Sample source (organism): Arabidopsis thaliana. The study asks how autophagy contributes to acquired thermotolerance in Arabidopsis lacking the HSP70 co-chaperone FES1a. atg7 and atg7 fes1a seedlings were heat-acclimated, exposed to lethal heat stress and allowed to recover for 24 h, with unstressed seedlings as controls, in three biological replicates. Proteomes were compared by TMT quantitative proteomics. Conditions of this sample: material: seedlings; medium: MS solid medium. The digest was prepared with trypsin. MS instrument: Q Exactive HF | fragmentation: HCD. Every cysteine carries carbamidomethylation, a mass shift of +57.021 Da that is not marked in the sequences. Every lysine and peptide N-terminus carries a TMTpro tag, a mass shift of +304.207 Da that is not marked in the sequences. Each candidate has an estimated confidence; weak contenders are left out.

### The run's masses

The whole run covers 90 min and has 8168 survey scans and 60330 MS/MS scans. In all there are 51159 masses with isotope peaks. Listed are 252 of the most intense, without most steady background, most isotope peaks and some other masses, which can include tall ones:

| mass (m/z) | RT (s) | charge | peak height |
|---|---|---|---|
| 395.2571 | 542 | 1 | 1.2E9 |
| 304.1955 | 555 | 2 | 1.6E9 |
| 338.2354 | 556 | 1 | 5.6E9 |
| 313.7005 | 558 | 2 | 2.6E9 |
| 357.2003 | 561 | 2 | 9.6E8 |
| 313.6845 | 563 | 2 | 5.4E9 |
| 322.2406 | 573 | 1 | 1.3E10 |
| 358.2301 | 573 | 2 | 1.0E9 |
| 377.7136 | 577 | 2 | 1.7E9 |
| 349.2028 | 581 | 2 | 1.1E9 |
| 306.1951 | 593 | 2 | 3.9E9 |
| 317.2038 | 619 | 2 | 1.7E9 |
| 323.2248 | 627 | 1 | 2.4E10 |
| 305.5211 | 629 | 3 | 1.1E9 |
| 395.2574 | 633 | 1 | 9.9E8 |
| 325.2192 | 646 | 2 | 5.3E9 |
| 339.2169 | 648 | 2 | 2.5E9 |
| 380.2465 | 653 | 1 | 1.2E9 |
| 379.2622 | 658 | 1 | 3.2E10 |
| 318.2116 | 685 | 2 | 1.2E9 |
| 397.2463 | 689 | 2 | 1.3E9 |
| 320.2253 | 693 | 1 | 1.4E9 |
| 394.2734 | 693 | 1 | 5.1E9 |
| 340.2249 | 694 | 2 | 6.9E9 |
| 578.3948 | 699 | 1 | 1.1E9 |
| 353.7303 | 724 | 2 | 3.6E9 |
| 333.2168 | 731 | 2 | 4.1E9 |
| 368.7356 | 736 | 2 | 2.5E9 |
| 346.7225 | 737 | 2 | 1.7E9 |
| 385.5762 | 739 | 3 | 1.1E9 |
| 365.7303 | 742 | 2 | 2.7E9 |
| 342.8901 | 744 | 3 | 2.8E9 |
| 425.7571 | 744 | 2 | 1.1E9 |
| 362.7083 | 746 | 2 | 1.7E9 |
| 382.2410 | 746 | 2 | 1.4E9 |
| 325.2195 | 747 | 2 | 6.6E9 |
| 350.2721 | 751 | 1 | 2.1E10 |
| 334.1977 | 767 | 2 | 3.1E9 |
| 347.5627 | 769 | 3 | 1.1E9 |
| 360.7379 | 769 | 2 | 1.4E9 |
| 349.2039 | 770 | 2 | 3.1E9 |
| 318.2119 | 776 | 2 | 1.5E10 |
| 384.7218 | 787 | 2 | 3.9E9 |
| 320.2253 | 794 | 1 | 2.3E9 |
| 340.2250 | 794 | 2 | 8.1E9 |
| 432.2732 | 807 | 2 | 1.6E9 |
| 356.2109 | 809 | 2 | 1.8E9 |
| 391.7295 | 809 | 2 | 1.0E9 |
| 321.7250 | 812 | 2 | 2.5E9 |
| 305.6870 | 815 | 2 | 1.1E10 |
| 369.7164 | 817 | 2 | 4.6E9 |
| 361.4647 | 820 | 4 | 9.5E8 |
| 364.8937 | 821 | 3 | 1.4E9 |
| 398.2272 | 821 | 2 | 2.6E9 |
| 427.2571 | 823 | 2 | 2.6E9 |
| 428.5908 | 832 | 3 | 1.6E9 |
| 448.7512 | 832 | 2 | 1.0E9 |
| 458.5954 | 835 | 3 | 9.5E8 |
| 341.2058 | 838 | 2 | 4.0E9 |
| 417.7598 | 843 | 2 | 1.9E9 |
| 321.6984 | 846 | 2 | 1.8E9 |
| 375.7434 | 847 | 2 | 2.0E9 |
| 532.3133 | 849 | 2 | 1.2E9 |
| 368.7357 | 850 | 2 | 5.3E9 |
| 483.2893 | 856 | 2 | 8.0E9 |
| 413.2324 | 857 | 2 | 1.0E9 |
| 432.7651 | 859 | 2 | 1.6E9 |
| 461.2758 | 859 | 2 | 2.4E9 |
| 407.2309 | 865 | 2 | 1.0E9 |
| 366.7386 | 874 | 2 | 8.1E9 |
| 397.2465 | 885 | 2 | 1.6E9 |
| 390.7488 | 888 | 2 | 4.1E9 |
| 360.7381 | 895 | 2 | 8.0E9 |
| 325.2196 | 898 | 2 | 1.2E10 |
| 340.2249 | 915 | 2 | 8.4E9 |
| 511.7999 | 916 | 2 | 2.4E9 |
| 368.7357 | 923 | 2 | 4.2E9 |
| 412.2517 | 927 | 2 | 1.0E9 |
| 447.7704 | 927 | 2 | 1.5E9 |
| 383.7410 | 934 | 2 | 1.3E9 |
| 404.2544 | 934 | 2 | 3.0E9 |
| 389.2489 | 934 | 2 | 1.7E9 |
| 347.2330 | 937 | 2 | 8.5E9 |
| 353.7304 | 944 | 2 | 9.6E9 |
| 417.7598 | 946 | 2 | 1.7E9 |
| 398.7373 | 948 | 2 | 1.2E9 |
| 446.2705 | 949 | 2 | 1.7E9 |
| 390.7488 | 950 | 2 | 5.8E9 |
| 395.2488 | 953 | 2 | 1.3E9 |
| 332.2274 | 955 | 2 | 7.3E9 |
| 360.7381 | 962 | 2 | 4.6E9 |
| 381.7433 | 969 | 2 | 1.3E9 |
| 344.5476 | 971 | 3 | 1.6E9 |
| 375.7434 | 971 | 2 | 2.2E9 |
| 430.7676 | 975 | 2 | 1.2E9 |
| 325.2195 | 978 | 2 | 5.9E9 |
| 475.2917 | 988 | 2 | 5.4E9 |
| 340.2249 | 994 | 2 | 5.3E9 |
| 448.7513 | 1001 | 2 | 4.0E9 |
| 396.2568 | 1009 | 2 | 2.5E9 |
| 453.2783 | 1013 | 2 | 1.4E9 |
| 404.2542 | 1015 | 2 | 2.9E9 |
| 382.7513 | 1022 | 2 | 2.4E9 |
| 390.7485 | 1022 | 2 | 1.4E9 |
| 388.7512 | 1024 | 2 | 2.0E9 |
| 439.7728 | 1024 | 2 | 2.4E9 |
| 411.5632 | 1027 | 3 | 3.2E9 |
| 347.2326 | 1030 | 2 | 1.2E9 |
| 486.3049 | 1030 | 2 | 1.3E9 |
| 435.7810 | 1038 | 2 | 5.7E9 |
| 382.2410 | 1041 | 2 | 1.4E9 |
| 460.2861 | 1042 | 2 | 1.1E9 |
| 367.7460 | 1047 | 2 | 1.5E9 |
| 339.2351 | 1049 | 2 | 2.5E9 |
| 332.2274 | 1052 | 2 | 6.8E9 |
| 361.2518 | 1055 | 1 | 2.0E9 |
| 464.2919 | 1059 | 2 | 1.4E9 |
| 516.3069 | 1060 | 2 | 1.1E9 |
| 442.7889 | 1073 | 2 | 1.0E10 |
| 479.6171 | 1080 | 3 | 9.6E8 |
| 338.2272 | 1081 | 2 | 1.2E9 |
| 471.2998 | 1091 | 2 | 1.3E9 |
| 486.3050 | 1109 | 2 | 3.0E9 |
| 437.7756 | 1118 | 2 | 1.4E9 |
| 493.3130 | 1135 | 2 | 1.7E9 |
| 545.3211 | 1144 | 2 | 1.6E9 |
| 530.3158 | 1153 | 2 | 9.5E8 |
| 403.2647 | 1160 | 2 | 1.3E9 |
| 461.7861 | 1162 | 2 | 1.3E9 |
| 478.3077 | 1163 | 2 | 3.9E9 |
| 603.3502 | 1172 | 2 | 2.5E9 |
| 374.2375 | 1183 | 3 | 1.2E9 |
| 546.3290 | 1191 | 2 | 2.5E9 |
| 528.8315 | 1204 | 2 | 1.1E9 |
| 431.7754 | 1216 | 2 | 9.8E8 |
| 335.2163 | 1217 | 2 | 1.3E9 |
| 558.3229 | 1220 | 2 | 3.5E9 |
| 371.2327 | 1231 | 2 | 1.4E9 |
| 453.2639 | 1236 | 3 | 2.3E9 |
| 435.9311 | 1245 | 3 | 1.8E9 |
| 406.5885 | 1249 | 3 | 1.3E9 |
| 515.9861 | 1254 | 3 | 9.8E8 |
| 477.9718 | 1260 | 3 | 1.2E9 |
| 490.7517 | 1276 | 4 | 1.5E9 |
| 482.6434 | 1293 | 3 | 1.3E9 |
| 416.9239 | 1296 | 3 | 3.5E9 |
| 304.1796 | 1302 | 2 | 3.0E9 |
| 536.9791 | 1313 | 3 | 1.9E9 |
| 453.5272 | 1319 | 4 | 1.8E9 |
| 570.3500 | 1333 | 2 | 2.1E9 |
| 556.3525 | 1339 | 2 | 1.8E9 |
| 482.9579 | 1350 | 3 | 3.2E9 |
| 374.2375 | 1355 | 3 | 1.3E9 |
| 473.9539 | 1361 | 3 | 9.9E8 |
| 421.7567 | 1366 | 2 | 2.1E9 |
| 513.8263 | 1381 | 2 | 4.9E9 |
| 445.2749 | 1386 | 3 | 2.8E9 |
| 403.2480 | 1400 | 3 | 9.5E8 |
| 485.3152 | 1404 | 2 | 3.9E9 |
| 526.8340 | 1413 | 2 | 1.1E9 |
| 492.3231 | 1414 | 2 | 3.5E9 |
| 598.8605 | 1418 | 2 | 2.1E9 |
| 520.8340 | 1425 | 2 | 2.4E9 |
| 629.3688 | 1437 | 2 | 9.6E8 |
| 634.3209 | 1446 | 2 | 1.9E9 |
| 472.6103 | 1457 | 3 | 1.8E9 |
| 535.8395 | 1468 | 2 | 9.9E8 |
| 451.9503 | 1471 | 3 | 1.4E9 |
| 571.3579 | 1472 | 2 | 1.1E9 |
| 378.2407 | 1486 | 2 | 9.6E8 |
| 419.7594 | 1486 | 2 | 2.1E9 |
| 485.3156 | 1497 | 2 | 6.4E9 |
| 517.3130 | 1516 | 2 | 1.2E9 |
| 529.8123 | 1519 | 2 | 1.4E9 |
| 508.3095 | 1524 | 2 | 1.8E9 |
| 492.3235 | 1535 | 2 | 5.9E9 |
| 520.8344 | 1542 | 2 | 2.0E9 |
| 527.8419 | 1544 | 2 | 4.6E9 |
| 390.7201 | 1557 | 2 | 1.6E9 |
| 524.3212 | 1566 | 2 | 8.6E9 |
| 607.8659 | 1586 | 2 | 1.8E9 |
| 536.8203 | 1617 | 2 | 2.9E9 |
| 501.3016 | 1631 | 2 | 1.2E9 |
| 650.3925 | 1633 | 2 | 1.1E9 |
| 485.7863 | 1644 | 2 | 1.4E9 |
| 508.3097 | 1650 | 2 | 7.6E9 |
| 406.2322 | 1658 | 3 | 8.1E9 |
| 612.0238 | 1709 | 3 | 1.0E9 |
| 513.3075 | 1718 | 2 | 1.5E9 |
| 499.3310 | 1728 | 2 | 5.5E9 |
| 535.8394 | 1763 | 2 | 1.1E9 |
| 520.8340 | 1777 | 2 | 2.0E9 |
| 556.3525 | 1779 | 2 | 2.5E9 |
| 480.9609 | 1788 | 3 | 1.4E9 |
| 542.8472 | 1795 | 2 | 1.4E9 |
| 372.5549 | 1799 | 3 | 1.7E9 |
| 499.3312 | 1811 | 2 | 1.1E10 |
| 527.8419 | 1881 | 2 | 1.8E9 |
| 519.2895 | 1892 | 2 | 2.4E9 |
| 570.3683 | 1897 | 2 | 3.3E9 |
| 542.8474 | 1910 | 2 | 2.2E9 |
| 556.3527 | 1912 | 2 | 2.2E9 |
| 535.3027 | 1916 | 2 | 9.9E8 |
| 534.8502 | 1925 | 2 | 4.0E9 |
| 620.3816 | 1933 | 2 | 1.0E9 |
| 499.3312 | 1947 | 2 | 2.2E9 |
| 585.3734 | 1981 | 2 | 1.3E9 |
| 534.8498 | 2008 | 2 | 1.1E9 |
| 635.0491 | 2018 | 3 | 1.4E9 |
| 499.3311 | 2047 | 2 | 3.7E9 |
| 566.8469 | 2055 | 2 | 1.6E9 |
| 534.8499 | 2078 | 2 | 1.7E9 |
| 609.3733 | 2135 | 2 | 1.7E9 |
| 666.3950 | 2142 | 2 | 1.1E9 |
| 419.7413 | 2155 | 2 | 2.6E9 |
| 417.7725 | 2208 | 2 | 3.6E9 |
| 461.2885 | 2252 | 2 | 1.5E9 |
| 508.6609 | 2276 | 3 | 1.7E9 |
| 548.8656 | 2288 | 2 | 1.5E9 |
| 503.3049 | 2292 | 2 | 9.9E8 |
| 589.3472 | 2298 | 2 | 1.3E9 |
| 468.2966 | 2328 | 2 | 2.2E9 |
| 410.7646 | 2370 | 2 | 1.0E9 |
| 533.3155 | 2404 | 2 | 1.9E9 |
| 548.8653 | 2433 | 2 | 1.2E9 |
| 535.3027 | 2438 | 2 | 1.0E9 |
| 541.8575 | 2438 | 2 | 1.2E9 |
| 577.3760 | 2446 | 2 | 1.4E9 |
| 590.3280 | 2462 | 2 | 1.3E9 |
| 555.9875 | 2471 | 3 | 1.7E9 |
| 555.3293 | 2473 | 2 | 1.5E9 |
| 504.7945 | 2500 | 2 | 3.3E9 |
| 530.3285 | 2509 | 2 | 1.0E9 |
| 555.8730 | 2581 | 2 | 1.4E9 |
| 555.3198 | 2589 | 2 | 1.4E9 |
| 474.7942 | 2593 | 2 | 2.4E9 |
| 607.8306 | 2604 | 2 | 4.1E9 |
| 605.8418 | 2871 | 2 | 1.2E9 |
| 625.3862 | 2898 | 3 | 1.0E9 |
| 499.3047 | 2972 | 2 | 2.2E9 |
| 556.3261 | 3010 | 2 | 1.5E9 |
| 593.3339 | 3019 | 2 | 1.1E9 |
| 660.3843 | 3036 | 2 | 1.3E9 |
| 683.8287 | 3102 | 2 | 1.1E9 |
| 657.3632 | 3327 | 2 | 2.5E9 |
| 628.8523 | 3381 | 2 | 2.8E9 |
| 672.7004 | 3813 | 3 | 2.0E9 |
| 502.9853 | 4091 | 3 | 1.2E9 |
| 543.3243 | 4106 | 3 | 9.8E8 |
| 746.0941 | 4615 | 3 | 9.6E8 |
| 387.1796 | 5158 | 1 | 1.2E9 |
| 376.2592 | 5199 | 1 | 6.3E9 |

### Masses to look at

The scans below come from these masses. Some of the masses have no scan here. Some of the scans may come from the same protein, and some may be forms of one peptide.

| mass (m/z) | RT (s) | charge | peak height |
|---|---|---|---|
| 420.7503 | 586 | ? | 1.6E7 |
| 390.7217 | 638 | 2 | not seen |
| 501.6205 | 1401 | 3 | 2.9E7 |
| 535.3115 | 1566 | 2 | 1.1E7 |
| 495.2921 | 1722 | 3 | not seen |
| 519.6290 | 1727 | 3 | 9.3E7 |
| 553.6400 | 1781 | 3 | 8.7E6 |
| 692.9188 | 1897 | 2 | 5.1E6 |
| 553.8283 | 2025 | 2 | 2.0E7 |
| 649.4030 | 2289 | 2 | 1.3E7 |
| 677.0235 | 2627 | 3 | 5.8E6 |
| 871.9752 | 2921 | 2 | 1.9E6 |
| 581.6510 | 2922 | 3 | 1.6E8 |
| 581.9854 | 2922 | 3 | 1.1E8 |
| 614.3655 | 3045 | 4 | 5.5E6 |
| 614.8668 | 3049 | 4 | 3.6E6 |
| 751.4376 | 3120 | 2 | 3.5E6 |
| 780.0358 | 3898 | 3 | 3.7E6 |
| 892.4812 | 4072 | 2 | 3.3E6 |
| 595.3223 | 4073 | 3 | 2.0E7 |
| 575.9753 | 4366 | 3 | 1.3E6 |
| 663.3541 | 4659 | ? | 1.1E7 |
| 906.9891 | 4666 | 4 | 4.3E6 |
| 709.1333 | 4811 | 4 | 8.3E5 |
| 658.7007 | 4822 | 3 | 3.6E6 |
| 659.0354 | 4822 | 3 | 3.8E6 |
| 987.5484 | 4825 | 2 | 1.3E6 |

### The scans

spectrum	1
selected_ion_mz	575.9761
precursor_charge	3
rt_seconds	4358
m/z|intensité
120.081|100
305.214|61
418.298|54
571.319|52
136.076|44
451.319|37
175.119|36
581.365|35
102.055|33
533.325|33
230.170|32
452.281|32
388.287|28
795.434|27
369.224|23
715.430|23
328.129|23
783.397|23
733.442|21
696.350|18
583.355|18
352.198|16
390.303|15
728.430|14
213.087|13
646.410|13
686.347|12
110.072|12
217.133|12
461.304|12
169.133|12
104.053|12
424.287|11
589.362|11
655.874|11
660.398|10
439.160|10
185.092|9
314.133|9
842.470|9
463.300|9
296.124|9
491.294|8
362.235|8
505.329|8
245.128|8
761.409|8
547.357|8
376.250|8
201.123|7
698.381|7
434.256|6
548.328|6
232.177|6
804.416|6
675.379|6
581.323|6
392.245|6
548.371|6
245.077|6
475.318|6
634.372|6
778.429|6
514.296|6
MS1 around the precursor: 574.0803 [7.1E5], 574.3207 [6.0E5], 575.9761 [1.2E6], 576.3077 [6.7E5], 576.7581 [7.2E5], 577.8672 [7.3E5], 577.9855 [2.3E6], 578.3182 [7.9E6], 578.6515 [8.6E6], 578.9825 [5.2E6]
Explained peaks: 175.119 y1 +R | 514.296 y4 +PLE | 571.319 y5 +G | 686.347 y6 +D | 783.397 y7 +P | 418.298 b1 +L | 581.365 b2 +Y | 728.430 b3 +F | 842.470 b4 +N | 390.303 a1 | 296.124 TPD-18 internal | 314.133 TPD internal | 102.055 imm(E) | 120.081 imm(F) | 136.076 imm(Y) | 305.214 intact tag
Assignment: LYFNTPDGPLER
Certainty: near certain
Other candidates: none
Source protein: 1,4-alpha-glucan-branching enzyme 3, chloroplastic/amyloplastic (SBE3, D2WL32)

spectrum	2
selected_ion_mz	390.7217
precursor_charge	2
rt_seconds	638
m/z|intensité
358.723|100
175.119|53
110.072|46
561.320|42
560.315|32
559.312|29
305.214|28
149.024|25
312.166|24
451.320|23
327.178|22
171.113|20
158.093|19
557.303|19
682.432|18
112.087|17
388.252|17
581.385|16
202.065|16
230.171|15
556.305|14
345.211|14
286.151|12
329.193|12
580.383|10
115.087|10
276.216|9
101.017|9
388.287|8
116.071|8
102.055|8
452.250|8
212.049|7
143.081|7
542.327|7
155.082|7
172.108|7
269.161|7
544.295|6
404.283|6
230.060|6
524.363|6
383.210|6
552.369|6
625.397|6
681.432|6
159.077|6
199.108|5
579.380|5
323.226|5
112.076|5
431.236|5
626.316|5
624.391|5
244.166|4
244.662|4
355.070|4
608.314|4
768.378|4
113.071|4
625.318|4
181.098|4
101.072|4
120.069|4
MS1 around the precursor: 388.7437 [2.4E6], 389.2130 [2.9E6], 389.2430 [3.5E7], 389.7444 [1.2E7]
Explained peaks: no assignments
Assignment: unknown

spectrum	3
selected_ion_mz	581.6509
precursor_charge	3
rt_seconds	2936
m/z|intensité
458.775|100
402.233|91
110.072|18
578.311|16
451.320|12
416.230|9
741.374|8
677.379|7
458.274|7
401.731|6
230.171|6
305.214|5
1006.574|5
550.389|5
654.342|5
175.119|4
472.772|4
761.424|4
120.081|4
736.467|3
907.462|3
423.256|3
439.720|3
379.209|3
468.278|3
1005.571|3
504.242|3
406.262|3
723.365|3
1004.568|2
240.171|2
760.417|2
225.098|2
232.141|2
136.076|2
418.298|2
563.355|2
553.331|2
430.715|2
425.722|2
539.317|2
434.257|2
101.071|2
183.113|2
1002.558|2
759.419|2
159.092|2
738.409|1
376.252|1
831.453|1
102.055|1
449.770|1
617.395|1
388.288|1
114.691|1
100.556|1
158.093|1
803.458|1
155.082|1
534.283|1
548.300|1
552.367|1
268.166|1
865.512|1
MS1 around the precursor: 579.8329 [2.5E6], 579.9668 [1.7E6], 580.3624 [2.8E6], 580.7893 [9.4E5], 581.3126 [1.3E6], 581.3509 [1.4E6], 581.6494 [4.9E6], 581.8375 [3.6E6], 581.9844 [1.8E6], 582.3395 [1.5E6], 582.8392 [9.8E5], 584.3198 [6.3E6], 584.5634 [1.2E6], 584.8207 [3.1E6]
Explained peaks: 451.320 y1 +K | 550.389 y2 +V | 736.467 y3 +W | 865.512 y4 +E | 468.278 b1 +Y | 539.317 b2 +A | 654.342 b3 +D | 741.374 b4 +S | 439.720 b5^2 +H | 504.242 b6^2 +E | 723.365 b4-18 | 430.715 b5-18^2 | 102.055 imm(E) | 110.072 imm(H) | 136.076 imm(Y) | 159.092 imm(W) | 305.214 intact tag
Assignment: YADSHEWVK
Certainty: near certain
Other candidates: none
Source protein: Glycine cleavage system H protein 2, mitochondrial (GDH2, O82179)

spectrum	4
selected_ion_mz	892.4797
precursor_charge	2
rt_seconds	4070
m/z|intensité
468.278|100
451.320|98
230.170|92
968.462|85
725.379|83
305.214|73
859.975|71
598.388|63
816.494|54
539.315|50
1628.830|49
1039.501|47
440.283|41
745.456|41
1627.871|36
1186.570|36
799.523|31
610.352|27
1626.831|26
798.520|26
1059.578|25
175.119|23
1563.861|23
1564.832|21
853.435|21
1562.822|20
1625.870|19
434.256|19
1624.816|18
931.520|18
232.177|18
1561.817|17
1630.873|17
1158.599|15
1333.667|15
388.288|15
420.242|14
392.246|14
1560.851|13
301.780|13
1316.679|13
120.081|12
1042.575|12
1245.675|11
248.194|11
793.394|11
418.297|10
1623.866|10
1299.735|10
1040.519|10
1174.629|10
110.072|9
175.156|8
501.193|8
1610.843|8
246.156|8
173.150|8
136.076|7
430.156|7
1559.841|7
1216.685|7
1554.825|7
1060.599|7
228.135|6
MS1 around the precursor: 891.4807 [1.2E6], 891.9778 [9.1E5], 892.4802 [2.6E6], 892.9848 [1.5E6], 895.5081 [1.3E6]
Explained peaks: 451.320 y1 +K | 598.388 y2 +F | 745.456 y3 +F | 816.494 y4 +A | 931.520 y5 +D | 1059.578 y6 +Q | 1316.679 y9 +AAD | 468.278 b1 +Y | 539.315 b2 +A | 610.352 b3 +A | 725.379 b4 +D | 853.435 b5 +Q | 968.462 b6 +D | 1039.501 b7 +A | 1186.570 b8 +F | 440.283 a1 | 430.156 ADQD internal | 120.081 imm(F) | 136.076 imm(Y) | 305.214 intact tag
Assignment: YAADQDAFFK
Certainty: near certain
Other candidates: none
Source protein: L-ascorbate peroxidase S, chloroplastic/mitochondrial (APXS, Q42592)

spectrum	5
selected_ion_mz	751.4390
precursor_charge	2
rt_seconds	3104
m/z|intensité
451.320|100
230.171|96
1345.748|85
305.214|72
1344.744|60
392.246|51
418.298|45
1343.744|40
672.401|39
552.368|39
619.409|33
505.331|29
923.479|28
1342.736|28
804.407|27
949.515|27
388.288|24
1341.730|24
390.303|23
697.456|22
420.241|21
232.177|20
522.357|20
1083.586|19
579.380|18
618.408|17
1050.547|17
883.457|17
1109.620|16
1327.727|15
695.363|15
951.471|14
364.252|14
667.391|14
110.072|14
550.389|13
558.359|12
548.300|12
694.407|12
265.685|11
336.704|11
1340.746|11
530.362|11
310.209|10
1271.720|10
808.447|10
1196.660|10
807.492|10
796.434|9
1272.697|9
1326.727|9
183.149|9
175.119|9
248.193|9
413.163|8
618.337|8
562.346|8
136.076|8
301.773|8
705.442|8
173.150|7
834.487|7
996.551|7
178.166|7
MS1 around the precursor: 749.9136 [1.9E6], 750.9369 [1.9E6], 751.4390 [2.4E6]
Explained peaks: 451.320 y1 +K | 552.368 y2 +T | 667.391 y3 +D | 796.434 y4 +E | 883.457 y5 +S | 996.551 y6 +L | 1083.586 y7 +S | 418.298 b1 +L | 505.331 b2 +S | 618.408 b3 +L | 705.442 b4 +S | 834.487 b5 +E | 949.515 b6 +D | 1050.547 b7 +T | 390.303 a1 | 305.214 intact tag | 619.409 b3 iso1
Assignment: LSLSEDTK via the M+1 peak
Certainty: near certain
Other candidates: none
Source protein: Protein PIR (PIR, Q5S2C3)

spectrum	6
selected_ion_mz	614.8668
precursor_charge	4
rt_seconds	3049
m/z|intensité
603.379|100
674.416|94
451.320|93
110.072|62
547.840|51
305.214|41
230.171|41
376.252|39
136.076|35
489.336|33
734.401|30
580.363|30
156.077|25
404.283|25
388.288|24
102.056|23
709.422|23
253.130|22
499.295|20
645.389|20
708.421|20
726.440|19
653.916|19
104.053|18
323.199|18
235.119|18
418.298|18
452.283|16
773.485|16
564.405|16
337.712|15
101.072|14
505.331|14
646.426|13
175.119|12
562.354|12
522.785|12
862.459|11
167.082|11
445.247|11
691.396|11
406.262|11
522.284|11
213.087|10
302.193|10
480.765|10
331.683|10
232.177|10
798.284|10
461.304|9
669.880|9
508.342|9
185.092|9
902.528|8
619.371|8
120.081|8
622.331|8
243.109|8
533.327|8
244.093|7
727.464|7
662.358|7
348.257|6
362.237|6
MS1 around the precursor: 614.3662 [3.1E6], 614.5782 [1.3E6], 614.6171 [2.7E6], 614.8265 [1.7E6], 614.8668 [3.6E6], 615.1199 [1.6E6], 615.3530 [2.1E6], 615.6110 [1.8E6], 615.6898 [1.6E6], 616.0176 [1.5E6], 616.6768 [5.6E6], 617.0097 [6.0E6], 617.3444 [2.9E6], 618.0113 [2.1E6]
Explained peaks: 451.320 y1 +K | 580.363 y2 +E | 708.421 y3 +Q | 452.283 y6^3 +KDV | 726.440 y7^2 +P | 376.252 b1 +A | 489.336 b2 +L | 603.379 b3 +N | 674.416 b4 +A | 773.485 b5 +V | 902.528 b6 +E | 562.354 y2-18 | 691.396 y3-17 | 348.257 a1 | 645.389 PKD internal | 101.072 imm(Q) | 102.056 imm(E) | 305.214 intact tag | 709.422 y3 iso1
Assignment: ALNAVETPKDVQEK via the M+2 peak
Certainty: near certain
Other candidates: none
Source protein: S5 DRBM domain-containing protein (At1g64880, A0A178WD24)

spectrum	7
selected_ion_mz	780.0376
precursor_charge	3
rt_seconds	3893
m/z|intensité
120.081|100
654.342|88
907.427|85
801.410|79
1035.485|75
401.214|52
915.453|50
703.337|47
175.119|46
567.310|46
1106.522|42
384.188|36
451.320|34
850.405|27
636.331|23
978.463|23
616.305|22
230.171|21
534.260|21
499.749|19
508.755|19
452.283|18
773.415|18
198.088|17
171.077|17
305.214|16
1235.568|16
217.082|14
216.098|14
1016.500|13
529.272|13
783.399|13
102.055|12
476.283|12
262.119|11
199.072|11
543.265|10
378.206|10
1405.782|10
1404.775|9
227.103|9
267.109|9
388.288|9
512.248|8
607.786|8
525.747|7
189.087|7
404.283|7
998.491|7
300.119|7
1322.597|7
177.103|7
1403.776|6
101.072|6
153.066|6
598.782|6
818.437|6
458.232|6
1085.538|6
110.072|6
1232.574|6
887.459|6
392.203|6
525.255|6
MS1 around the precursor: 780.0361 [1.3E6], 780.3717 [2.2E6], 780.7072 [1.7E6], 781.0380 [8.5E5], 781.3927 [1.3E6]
Explained peaks: 175.119 y1 +R | 401.214 y3 +PE | 529.272 y4 +Q | 616.305 y5 +S | 703.337 y6 +S | 850.405 y7 +F | 907.427 y8 +G | 978.463 y9 +A | 1035.485 y10 +G | 1106.522 y11 +A | 1235.568 y12 +E | 1322.597 y13 +S | 452.283 b1 +F | 567.310 b2 +D | 654.342 b3 +S | 801.410 b4 +F | 915.453 b5 +N | 1016.500 b6 +T | 1232.574 b8 +SE | 384.188 y3-17 | 512.248 y4-17 | 636.331 b3-18 | 783.399 b4-18 | 998.491 b6-18 | 773.415 a4 | 887.459 a5 | 171.077 TS-18 internal | 189.087 TS internal | 198.088 NT-18 internal | 199.072 SE-18 internal | 216.098 NT internal | 217.082 SE internal | 227.103 PE internal | 262.119 FN internal | 101.072 imm(Q) | 102.055 imm(E) | 120.081 imm(F) | 305.214 intact tag
Assignment: FDSFNTSEAGAGFSSQPER
Certainty: near certain
Other candidates: none
Source protein: Calcium-binding EF hand family protein (ATEH1, Q9LM78)

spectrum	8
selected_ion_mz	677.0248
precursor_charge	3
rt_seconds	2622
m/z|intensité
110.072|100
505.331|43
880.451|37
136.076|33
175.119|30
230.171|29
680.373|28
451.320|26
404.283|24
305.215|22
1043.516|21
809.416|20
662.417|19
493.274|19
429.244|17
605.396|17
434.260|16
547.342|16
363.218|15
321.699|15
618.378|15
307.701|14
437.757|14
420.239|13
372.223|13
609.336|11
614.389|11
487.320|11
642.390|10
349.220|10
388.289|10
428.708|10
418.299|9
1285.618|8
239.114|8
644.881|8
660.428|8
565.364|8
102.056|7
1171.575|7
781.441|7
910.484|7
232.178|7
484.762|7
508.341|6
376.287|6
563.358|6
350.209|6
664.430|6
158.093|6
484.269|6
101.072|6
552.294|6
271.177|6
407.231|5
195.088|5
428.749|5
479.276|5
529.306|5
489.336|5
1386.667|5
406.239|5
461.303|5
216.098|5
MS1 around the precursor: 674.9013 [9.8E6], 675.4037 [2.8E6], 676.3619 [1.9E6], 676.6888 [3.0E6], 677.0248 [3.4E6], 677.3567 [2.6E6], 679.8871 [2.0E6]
Explained peaks: 175.119 y1 +R | 609.336 y5 | 680.373 y6 +A | 809.416 y7 +E | 880.451 y8 +A | 1043.516 y9 +Y | 1171.575 y10 +Q | 1285.618 y11 +N | 1386.667 y12 +T | 404.283 b1 +V | 505.331 b2 +T | 642.390 b3 +H | 321.699 b3^2 | 372.223 b4^2 +T | 429.244 b5^2 +N | 493.274 b6^2 +Q | 158.093 y1-17 | 271.177 y2-17 | 487.320 b2-18 | 363.218 b4-18^2 | 420.239 b5-18^2 | 484.269 b6-18^2 | 484.762 b6-17^2 | 376.287 a1 | 614.389 a3 | 216.098 TN internal | 239.114 TH internal | 101.072 imm(Q) | 102.056 imm(E) | 110.072 imm(H) | 136.076 imm(Y) | 305.215 intact tag
Assignment: VTHTNQYAEAGTYLR via the M+1 peak
Certainty: near certain
Other candidates: none
Source protein: RNA pseudouridine synthase 6, chloroplastic (At4g21770, Q9SVS0)

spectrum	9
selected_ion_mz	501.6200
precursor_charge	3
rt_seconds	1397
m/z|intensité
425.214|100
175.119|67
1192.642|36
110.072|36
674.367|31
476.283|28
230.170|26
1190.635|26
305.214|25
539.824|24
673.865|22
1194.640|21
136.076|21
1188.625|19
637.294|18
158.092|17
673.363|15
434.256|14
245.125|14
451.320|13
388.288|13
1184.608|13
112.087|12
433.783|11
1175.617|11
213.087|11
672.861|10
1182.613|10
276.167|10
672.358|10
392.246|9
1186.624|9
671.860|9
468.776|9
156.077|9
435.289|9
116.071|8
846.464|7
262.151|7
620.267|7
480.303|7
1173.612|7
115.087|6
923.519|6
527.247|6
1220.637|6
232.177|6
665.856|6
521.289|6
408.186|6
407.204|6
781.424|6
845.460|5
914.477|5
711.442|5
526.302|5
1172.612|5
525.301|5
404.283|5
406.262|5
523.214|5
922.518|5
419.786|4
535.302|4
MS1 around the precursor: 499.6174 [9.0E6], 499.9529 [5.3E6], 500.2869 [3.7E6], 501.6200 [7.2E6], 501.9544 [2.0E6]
Explained peaks: 175.119 y1 +R | 262.151 y2 +S | 425.214 y3 +Y | 637.294 y5 +PD | 535.302 y6^2 +K | 434.256 b1 +E | 433.783 b2^2 +K | 539.824 b4^2 +PD | 158.092 y1-17 | 245.125 y2-17 | 407.204 y3-18 | 408.186 y3-17 | 523.214 y4-17 | 620.267 y5-17 | 526.302 y6-18^2 | 406.262 a1 | 112.087 imm(R-17) | 136.076 imm(Y) | 305.214 intact tag
Assignment: EKPDYSR
Certainty: near certain
Other candidates: none
Source protein: Pyrophosphate-energized membrane proton pump 2 (AVPL1, Q56ZN6)

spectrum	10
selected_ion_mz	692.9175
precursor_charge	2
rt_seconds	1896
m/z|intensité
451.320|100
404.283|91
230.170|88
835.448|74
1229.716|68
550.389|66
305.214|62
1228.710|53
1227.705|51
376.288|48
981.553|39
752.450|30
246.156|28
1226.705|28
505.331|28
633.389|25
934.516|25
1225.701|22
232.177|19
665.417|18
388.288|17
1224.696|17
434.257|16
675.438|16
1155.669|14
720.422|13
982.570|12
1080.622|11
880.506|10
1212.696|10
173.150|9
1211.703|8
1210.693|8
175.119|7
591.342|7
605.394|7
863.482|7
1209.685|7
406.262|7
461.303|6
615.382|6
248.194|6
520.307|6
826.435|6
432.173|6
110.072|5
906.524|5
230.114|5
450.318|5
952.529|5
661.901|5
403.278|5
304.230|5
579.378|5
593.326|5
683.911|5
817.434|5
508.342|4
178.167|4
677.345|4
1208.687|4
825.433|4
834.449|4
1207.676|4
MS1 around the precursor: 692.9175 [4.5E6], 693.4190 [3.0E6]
Explained peaks: 451.320 y1 +K | 550.389 y2 +V | 665.417 y3 +D | 752.450 y4 +S | 880.506 y5 +Q | 981.553 y6 +T | 404.283 b1 +V | 505.331 b2 +T | 633.389 b3 +Q | 720.422 b4 +S | 835.448 b5 +D | 934.516 b6 +V | 863.482 y5-17 | 615.382 b3-18 | 817.434 b5-18 | 376.288 a1 | 605.394 a3 | 906.524 a6 | 683.911 precursor-18^2 | 230.114 TQ internal | 432.173 TQSD internal | 305.214 intact tag
Assignment: VTQSDVK
Certainty: near certain
Other candidates: none
Source protein: Polyadenylate-binding protein-interacting protein 11 (CID11, Q9LPI5)

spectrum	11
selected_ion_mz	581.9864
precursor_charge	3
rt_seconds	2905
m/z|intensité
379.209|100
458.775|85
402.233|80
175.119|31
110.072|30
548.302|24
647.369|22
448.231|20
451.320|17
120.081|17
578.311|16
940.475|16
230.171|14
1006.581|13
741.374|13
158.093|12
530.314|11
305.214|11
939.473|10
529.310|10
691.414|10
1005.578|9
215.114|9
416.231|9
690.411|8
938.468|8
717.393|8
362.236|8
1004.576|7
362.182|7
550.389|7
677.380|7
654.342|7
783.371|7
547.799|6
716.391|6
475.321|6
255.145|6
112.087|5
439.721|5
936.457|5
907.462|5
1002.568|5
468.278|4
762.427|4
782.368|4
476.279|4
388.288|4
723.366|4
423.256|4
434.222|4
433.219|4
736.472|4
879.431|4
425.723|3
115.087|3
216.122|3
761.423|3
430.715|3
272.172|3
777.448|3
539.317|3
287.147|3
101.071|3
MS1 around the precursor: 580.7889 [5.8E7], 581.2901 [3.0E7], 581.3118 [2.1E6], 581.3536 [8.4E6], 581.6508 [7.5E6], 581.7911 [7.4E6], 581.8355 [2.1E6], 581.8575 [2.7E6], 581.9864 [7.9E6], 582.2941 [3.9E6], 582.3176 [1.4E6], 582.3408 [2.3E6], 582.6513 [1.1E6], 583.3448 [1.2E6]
Explained peaks: 451.320 y1 +K | 550.389 y2 +V | 736.472 y3 +W | 1002.568 y5 +HE | 468.278 b1 +Y | 539.317 b2 +A | 654.342 b3 +D | 741.374 b4 +S | 439.721 b5^2 +H | 723.366 b4-18 | 430.715 b5-18^2 | 110.072 imm(H) | 305.214 intact tag
Assignment: YADSHEWVK via the M+1 peak
Certainty: very likely
Other candidates: none
Source protein: Glycine cleavage system H protein 2, mitochondrial (GDH2, O82179)

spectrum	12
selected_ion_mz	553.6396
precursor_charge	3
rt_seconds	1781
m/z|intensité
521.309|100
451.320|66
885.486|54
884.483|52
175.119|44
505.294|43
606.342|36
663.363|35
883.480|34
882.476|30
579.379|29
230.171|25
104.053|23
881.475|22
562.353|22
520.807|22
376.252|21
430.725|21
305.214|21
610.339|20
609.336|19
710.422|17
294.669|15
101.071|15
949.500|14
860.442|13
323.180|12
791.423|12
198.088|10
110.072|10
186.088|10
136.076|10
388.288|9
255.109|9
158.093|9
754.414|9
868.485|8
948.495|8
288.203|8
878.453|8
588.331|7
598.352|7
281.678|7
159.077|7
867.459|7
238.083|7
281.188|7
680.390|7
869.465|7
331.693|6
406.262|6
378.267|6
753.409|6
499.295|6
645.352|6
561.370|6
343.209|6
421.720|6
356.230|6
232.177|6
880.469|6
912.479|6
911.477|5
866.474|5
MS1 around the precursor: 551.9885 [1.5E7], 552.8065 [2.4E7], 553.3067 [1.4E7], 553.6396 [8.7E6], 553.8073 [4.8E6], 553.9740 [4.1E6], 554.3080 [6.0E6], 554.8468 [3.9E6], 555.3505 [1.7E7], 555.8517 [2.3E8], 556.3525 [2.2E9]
Explained peaks: 451.320 y1 +K | 579.379 y2 +Q | 710.422 y3 +M | 868.485 y5 +SA | 376.252 b1 +A | 505.294 b2 +E | 606.342 b3 +T | 663.363 b4 +G | 791.423 b5 +Q | 878.453 b6 +S | 949.500 b7 +A | 561.370 y2-18 | 562.353 y2-17 | 281.678 y2-17^2 | 588.331 b3-18 | 645.352 b4-18 | 860.442 b6-18 | 101.071 imm(Q) | 104.053 imm(M) | 305.214 intact tag
Assignment: AETGQSAMQK
Certainty: near certain
Other candidates: none
Source protein: S5 DRBM domain-containing protein (At1g64880, A0A178WD24)

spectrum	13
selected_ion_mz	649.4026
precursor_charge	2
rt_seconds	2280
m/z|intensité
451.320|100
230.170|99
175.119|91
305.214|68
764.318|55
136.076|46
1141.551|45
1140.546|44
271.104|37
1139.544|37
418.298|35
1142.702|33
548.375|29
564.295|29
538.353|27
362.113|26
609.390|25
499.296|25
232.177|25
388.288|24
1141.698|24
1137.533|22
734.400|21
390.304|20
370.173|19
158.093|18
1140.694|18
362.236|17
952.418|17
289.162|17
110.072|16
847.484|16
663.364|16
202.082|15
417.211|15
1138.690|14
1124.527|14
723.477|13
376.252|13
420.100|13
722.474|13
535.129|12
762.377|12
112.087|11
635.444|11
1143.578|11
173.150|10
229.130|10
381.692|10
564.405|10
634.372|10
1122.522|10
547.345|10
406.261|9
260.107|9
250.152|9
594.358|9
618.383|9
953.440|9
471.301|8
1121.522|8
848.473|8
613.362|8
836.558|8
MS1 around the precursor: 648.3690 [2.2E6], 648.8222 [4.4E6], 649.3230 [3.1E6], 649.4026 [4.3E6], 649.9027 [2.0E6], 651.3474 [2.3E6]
Explained peaks: 451.320 y1 +K | 564.405 y2 +L | 635.444 y3 +A | 722.474 y4 +S | 362.236 b1 +G | 663.364 b4 +DVS | 734.400 b5 +A | 847.484 b6 +L | 305.214 intact tag
Assignment: GDVSALK
Certainty: long shot
Other candidates: GSDVAIK (long shot)

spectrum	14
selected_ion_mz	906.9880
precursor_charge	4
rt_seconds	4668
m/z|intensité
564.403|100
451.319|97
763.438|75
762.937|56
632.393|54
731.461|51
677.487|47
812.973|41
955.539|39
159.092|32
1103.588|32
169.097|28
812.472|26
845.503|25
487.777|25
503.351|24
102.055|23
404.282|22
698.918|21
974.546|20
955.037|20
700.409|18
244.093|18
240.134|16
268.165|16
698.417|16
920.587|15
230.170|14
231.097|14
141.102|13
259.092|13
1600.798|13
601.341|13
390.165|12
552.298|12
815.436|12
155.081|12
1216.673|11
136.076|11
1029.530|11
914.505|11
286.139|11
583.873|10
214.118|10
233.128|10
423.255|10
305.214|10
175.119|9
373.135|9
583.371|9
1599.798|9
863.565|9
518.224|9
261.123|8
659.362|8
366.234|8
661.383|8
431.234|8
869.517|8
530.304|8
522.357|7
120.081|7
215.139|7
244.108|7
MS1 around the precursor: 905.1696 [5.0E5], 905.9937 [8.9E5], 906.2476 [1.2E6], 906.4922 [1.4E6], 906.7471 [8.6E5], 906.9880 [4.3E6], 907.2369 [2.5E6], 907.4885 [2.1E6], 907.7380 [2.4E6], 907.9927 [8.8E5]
Explained peaks: 451.319 y1 +K | 564.403 y2 +I | 677.487 y3 +I | 863.565 y4 +W | 920.587 y5 +G | 404.282 b1 +V | 503.351 b2 +V | 632.393 b3 +E | 731.461 b4 +V | 845.503 b5 +N | 974.546 b6 +E | 1103.588 b7 +E | 1216.673 b8 +L | 155.081 PG internal | 214.118 VN internal | 215.139 LT internal | 231.097 TE internal | 233.128 PY-28 internal | 244.093 NE internal | 244.108 GW internal | 259.092 EE internal | 261.123 PY internal | 268.165 PGL internal | 373.135 NEE internal | 390.165 PYE internal | 518.224 PYEQ internal | 102.055 imm(E) | 136.076 imm(Y) | 159.092 imm(W) | 305.214 intact tag
Assignment: VVEVNEELTESPGLVNSSPYEQGWIIK
Certainty: near certain
Other candidates: none
Source protein: Glycine cleavage system H protein 2, mitochondrial (GDH2, O82179)

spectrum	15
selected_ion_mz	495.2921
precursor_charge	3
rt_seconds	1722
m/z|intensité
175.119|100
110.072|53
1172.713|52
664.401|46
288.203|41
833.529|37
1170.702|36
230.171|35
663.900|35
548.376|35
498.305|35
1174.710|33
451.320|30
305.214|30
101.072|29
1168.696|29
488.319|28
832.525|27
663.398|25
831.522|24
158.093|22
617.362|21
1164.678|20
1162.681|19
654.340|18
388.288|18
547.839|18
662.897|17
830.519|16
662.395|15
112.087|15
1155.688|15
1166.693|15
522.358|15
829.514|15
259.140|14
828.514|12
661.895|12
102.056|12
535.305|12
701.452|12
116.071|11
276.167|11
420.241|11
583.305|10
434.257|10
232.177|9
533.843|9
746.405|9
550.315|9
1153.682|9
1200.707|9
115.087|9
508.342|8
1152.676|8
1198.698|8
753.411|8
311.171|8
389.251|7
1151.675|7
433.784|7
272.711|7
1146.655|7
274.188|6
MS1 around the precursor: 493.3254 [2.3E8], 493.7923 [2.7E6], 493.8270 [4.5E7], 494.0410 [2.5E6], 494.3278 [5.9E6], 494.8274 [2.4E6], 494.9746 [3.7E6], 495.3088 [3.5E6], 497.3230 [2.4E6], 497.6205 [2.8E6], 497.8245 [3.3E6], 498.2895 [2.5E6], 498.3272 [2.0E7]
Explained peaks: 451.320 y1 +K | 522.358 y2 +A | 829.514 y5 +VAH | 420.241 b1 +D | 583.305 b2 +Y | 654.340 b3 +A | 753.411 b4 +V | 110.072 imm(H) | 305.214 intact tag | 830.519 y5 iso1
Assignment: DYAVAHAK via the M+1 peak
Certainty: likely
Other candidates: none
Source protein: L-ascorbate peroxidase S, chloroplastic/mitochondrial (APXS, Q42592), if the peptide is right

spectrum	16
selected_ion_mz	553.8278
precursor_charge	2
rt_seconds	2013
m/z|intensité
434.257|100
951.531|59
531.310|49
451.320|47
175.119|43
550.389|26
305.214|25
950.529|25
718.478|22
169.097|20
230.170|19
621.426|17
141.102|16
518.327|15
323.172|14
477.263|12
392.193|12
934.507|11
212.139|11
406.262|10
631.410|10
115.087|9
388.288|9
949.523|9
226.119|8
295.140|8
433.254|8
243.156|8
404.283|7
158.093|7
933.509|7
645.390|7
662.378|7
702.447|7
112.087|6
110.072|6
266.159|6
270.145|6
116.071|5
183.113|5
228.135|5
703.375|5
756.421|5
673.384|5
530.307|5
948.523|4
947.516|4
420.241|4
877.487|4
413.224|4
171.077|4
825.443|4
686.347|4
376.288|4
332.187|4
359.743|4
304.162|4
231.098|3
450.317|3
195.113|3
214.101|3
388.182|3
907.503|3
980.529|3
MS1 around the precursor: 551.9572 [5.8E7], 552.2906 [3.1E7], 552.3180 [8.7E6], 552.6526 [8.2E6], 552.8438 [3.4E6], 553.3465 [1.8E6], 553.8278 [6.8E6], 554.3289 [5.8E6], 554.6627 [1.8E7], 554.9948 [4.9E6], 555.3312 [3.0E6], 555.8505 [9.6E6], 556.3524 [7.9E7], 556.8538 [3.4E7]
Explained peaks: 175.119 y1 +R | 304.162 y2 +E | 703.375 y6 | 404.283 b1 +V | 518.327 b2 +N | 631.410 b3 +L | 702.447 b4 +A | 158.093 y1-17 | 388.182 y3-17 | 686.347 y6-17 | 376.288 a1 | 112.087 imm(R-17) | 305.214 intact tag
Assignment: VNLATER
Certainty: very likely
Other candidates: none
Source protein: Glycine-rich RNA-binding protein 4, mitochondrial (RBG4, Q9LIS2)

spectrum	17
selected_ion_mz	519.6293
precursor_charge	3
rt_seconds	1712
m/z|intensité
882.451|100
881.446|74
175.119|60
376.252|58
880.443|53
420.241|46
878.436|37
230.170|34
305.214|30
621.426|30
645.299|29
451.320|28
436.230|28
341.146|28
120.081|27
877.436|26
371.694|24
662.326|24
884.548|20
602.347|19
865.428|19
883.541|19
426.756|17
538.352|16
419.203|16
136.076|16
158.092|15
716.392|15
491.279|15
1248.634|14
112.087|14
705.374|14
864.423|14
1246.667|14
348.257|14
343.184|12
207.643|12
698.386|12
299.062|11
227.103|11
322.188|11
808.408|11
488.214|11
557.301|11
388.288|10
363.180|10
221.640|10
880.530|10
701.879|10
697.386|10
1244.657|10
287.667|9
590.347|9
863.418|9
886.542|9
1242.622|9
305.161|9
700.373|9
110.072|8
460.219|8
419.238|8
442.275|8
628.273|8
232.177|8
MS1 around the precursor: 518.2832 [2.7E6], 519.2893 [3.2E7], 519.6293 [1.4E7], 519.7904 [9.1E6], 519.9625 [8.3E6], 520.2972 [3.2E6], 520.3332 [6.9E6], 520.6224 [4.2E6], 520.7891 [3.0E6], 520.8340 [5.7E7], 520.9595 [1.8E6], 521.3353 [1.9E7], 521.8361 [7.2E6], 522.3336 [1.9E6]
Explained peaks: 451.320 y1 +K | 538.352 y2 +S | 442.275 b1 +H | 221.640 b1^2 | 557.301 b2 +D | 343.184 b3^2 +Q | 371.694 b4^2 +G | 363.180 b4-17^2 | 110.072 imm(H) | 136.076 imm(Y) | 305.214 intact tag
Assignment: HDQGLYSK via the M+1 peak
Certainty: likely
Other candidates: ADVDMNKR (long shot)
Source protein: Polyadenylate-binding protein-interacting protein 11 (CID11, Q9LPI5), if the peptide is right

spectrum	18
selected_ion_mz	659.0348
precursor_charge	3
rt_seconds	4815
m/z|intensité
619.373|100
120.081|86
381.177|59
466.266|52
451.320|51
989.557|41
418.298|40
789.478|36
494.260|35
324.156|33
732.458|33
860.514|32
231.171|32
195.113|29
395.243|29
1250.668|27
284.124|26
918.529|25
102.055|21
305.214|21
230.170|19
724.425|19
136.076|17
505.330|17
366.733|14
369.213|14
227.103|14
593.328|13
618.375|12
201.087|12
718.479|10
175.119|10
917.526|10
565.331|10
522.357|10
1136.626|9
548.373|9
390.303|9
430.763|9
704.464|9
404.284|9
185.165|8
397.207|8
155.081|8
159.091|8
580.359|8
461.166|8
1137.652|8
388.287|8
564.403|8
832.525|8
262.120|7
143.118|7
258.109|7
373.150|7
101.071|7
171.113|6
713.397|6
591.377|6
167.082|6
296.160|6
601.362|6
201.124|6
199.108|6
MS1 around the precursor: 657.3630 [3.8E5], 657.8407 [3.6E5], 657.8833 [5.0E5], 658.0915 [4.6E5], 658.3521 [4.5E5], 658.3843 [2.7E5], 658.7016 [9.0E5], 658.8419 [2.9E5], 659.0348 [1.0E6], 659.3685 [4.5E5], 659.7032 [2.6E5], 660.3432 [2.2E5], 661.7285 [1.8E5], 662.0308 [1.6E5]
Explained peaks: 231.171 y2 +VI | 724.425 y7 | 418.298 b1 +L | 505.330 b2 +S | 619.373 b3 +N | 732.458 b4 +L | 789.478 b5 +G | 860.514 b6 +A | 989.557 b7 +E | 1136.626 b8 +F | 1250.668 b9 +N | 601.362 b3-18 | 390.303 a1 | 591.377 a3 | 704.464 a4 | 832.525 a6 | 143.118 LG-28 internal | 171.113 LG internal | 195.113 PP internal | 199.108 PE-28 internal | 201.087 AE internal | 227.103 PE internal | 258.109 GAE internal | 262.120 FN internal | 284.124 PEG internal | 324.156 PPE internal | 381.177 PPEG internal | 397.207 PEGI internal | 494.260 PPEGI internal | 593.328 PPEGIV internal | 102.055 imm(E) | 120.081 imm(F) | 305.214 intact tag
Assignment: LSNLGAEFNPPEGIVI via the M+1 peak
Certainty: near certain
Other candidates: none
Source protein: L-ascorbate peroxidase S, chloroplastic/mitochondrial (APXS, Q42592)

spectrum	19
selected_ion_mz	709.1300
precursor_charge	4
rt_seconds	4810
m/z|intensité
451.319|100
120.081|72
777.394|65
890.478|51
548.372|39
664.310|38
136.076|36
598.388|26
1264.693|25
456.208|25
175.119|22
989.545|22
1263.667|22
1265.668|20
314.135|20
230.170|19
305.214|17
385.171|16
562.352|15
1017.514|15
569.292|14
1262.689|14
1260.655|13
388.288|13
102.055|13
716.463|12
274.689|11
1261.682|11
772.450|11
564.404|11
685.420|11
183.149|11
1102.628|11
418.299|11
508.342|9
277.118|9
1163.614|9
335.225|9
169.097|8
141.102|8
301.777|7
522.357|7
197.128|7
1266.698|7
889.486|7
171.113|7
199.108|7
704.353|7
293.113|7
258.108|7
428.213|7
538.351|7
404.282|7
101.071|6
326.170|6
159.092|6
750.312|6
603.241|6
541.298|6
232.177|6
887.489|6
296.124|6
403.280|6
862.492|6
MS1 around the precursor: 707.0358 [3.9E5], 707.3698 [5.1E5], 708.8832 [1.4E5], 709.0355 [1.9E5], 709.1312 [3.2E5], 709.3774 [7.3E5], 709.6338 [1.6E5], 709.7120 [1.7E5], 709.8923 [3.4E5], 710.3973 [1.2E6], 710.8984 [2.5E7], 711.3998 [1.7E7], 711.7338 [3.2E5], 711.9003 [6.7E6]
Explained peaks: 451.319 y1 +K | 598.388 y2 +F | 685.420 y3 +S | 772.450 y4 +S | 664.310 b3 +DED | 777.394 b4 +L | 890.478 b5 +L | 989.545 b6 +V | 1102.628 b7 +L | 258.108 DAA internal | 296.124 PTD-18 internal | 314.135 PTD internal | 385.171 PTDA internal | 456.208 PTDAA internal | 569.292 PTDAAI internal | 102.055 imm(E) | 120.081 imm(F) | 305.214 intact tag
Assignment: DEDLLVLPTDAAIFEDSSFK
Certainty: near certain
Other candidates: none
Source protein: L-ascorbate peroxidase S, chloroplastic/mitochondrial (APXS, Q42592)

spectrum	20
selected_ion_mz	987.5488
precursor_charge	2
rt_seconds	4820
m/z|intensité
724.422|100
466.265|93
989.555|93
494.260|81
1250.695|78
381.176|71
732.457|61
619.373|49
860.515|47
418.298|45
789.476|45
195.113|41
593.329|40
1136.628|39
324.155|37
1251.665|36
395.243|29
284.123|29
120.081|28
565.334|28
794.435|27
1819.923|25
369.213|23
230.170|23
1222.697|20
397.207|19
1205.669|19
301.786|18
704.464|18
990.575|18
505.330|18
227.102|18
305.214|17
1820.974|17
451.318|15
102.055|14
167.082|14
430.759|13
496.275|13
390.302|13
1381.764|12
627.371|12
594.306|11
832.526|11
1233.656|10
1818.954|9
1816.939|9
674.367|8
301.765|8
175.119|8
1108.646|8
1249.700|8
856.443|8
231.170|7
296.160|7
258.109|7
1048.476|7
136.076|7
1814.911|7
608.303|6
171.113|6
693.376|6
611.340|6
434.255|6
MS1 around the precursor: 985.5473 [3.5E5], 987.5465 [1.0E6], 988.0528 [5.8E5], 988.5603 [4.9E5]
Explained peaks: 231.170 y2 +VI | 627.371 y6 | 724.422 y7 +P | 418.298 b1 +L | 505.330 b2 +S | 619.373 b3 +N | 732.457 b4 +L | 789.476 b5 +G | 860.515 b6 +A | 989.555 b7 +E | 1136.628 b8 +F | 390.302 a1 | 704.464 a4 | 258.109 GAE internal | 284.123 PEG internal | 324.155 PPE internal | 381.176 PPEG internal | 397.207 PEGI internal | 494.260 PPEGI internal | 496.275 PEGIV internal | 593.329 PPEGIV internal | 102.055 imm(E) | 120.081 imm(F) | 305.214 intact tag
Assignment: LSNLGAEFNPPEGIVI
Certainty: near certain
Other candidates: none
Source protein: L-ascorbate peroxidase S, chloroplastic/mitochondrial (APXS, Q42592)

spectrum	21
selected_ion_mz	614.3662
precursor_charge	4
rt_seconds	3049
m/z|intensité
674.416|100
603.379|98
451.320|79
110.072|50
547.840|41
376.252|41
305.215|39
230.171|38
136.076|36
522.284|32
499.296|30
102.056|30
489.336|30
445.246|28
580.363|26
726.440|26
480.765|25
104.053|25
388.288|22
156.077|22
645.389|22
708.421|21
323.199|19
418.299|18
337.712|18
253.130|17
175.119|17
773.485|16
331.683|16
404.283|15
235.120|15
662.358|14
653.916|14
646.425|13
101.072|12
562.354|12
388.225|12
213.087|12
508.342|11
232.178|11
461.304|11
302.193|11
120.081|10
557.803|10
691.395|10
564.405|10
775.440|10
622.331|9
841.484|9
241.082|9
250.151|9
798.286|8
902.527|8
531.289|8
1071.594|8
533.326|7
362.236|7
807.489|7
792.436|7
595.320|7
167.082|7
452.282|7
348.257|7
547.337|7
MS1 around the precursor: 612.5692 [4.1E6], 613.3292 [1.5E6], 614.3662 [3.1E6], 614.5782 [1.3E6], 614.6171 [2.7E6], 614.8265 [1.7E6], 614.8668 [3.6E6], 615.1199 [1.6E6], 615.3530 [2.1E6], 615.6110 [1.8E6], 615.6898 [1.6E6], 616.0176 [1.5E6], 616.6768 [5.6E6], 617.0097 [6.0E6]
Explained peaks: 451.320 y1 +K | 580.363 y2 +E | 708.421 y3 +Q | 807.489 y4 +V | 452.282 y6^3 +KD | 726.440 y7^2 +P | 841.484 y9^2 +ET | 376.252 b1 +A | 489.336 b2 +L | 603.379 b3 +N | 674.416 b4 +A | 773.485 b5 +V | 902.527 b6 +E | 562.354 y2-18 | 691.395 y3-17 | 348.257 a1 | 646.425 a4 | 645.389 PKD internal | 101.072 imm(Q) | 102.056 imm(E) | 305.215 intact tag
Assignment: ALNAVETPKDVQEK
Certainty: near certain
Other candidates: none
Source protein: S5 DRBM domain-containing protein (At1g64880, A0A178WD24)

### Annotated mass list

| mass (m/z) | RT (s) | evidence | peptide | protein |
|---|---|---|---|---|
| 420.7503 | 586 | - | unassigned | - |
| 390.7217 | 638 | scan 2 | unassigned | - |
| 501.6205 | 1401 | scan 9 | EKPDYSR | AVPL1 |
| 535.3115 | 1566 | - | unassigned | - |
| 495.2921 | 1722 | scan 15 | DYAVAHAK via the M+1 peak (uncertain) | APXS, if the peptide is right |
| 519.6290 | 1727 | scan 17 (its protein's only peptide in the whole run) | HDQGLYSK via the M+1 peak (uncertain) | CID11, if the peptide is right (rests on one peptide) |
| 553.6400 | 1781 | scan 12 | AETGQSAMQK | S5 DRBM domain-containing protein (A0A178WD24) |
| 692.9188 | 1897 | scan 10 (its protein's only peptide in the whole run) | VTQSDVK | CID11 (rests on one peptide) |
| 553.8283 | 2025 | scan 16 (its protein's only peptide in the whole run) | VNLATER | RBG4 (rests on one peptide) |
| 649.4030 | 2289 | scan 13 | GDVSALK (only a guess) | - |
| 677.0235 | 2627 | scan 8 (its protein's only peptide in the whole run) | VTHTNQYAEAGTYLR via the M+1 peak | At4g21770 (rests on one peptide) |
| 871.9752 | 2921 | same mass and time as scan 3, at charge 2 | YADSHEWVK | GDH2 |
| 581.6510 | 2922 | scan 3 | YADSHEWVK | GDH2 |
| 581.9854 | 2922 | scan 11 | YADSHEWVK via the M+1 peak | GDH2 |
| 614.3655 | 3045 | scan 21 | ALNAVETPKDVQEK | S5 DRBM domain-containing protein (A0A178WD24) |
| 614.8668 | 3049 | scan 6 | ALNAVETPKDVQEK via the M+2 peak | S5 DRBM domain-containing protein (A0A178WD24) |
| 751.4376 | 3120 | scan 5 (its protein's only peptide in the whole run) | LSLSEDTK via the M+1 peak | PIR (rests on one peptide) |
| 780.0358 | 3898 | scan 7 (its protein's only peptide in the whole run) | FDSFNTSEAGAGFSSQPER | ATEH1 (rests on one peptide) |
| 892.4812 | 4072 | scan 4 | YAADQDAFFK | APXS |
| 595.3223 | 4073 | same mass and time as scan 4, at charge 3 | YAADQDAFFK | APXS |
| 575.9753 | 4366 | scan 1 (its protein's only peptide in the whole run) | LYFNTPDGPLER | SBE3 (rests on one peptide) |
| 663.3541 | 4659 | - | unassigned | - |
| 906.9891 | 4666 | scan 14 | VVEVNEELTESPGLVNSSPYEQGWIIK | GDH2 |
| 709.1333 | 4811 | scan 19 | DEDLLVLPTDAAIFEDSSFK | APXS |
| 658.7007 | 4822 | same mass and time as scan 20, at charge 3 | LSNLGAEFNPPEGIVI | APXS |
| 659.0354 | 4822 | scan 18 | LSNLGAEFNPPEGIVI via the M+1 peak | APXS |
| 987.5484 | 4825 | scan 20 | LSNLGAEFNPPEGIVI | APXS |

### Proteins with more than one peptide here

- Scans 3, 11 and 14: 2 peptides of Glycine cleavage system H protein 2, mitochondrial (GDH2, O82179). These scans cover residues 34-42 and 101-127 of its 156 residues.
- Scans 4, 18, 19 and 20: 3 peptides of L-ascorbate peroxidase S, chloroplastic/mitochondrial (APXS, Q42592). These scans cover residues 314-333, 339-348 and 357-372 of its 372 residues. Scan 15 may belong here too.
- Scans 6, 12 and 21: 2 peptides of S5 DRBM domain-containing protein (At1g64880, A0A178WD24). These scans cover residues 400-409 and 491-504 of its 515 residues.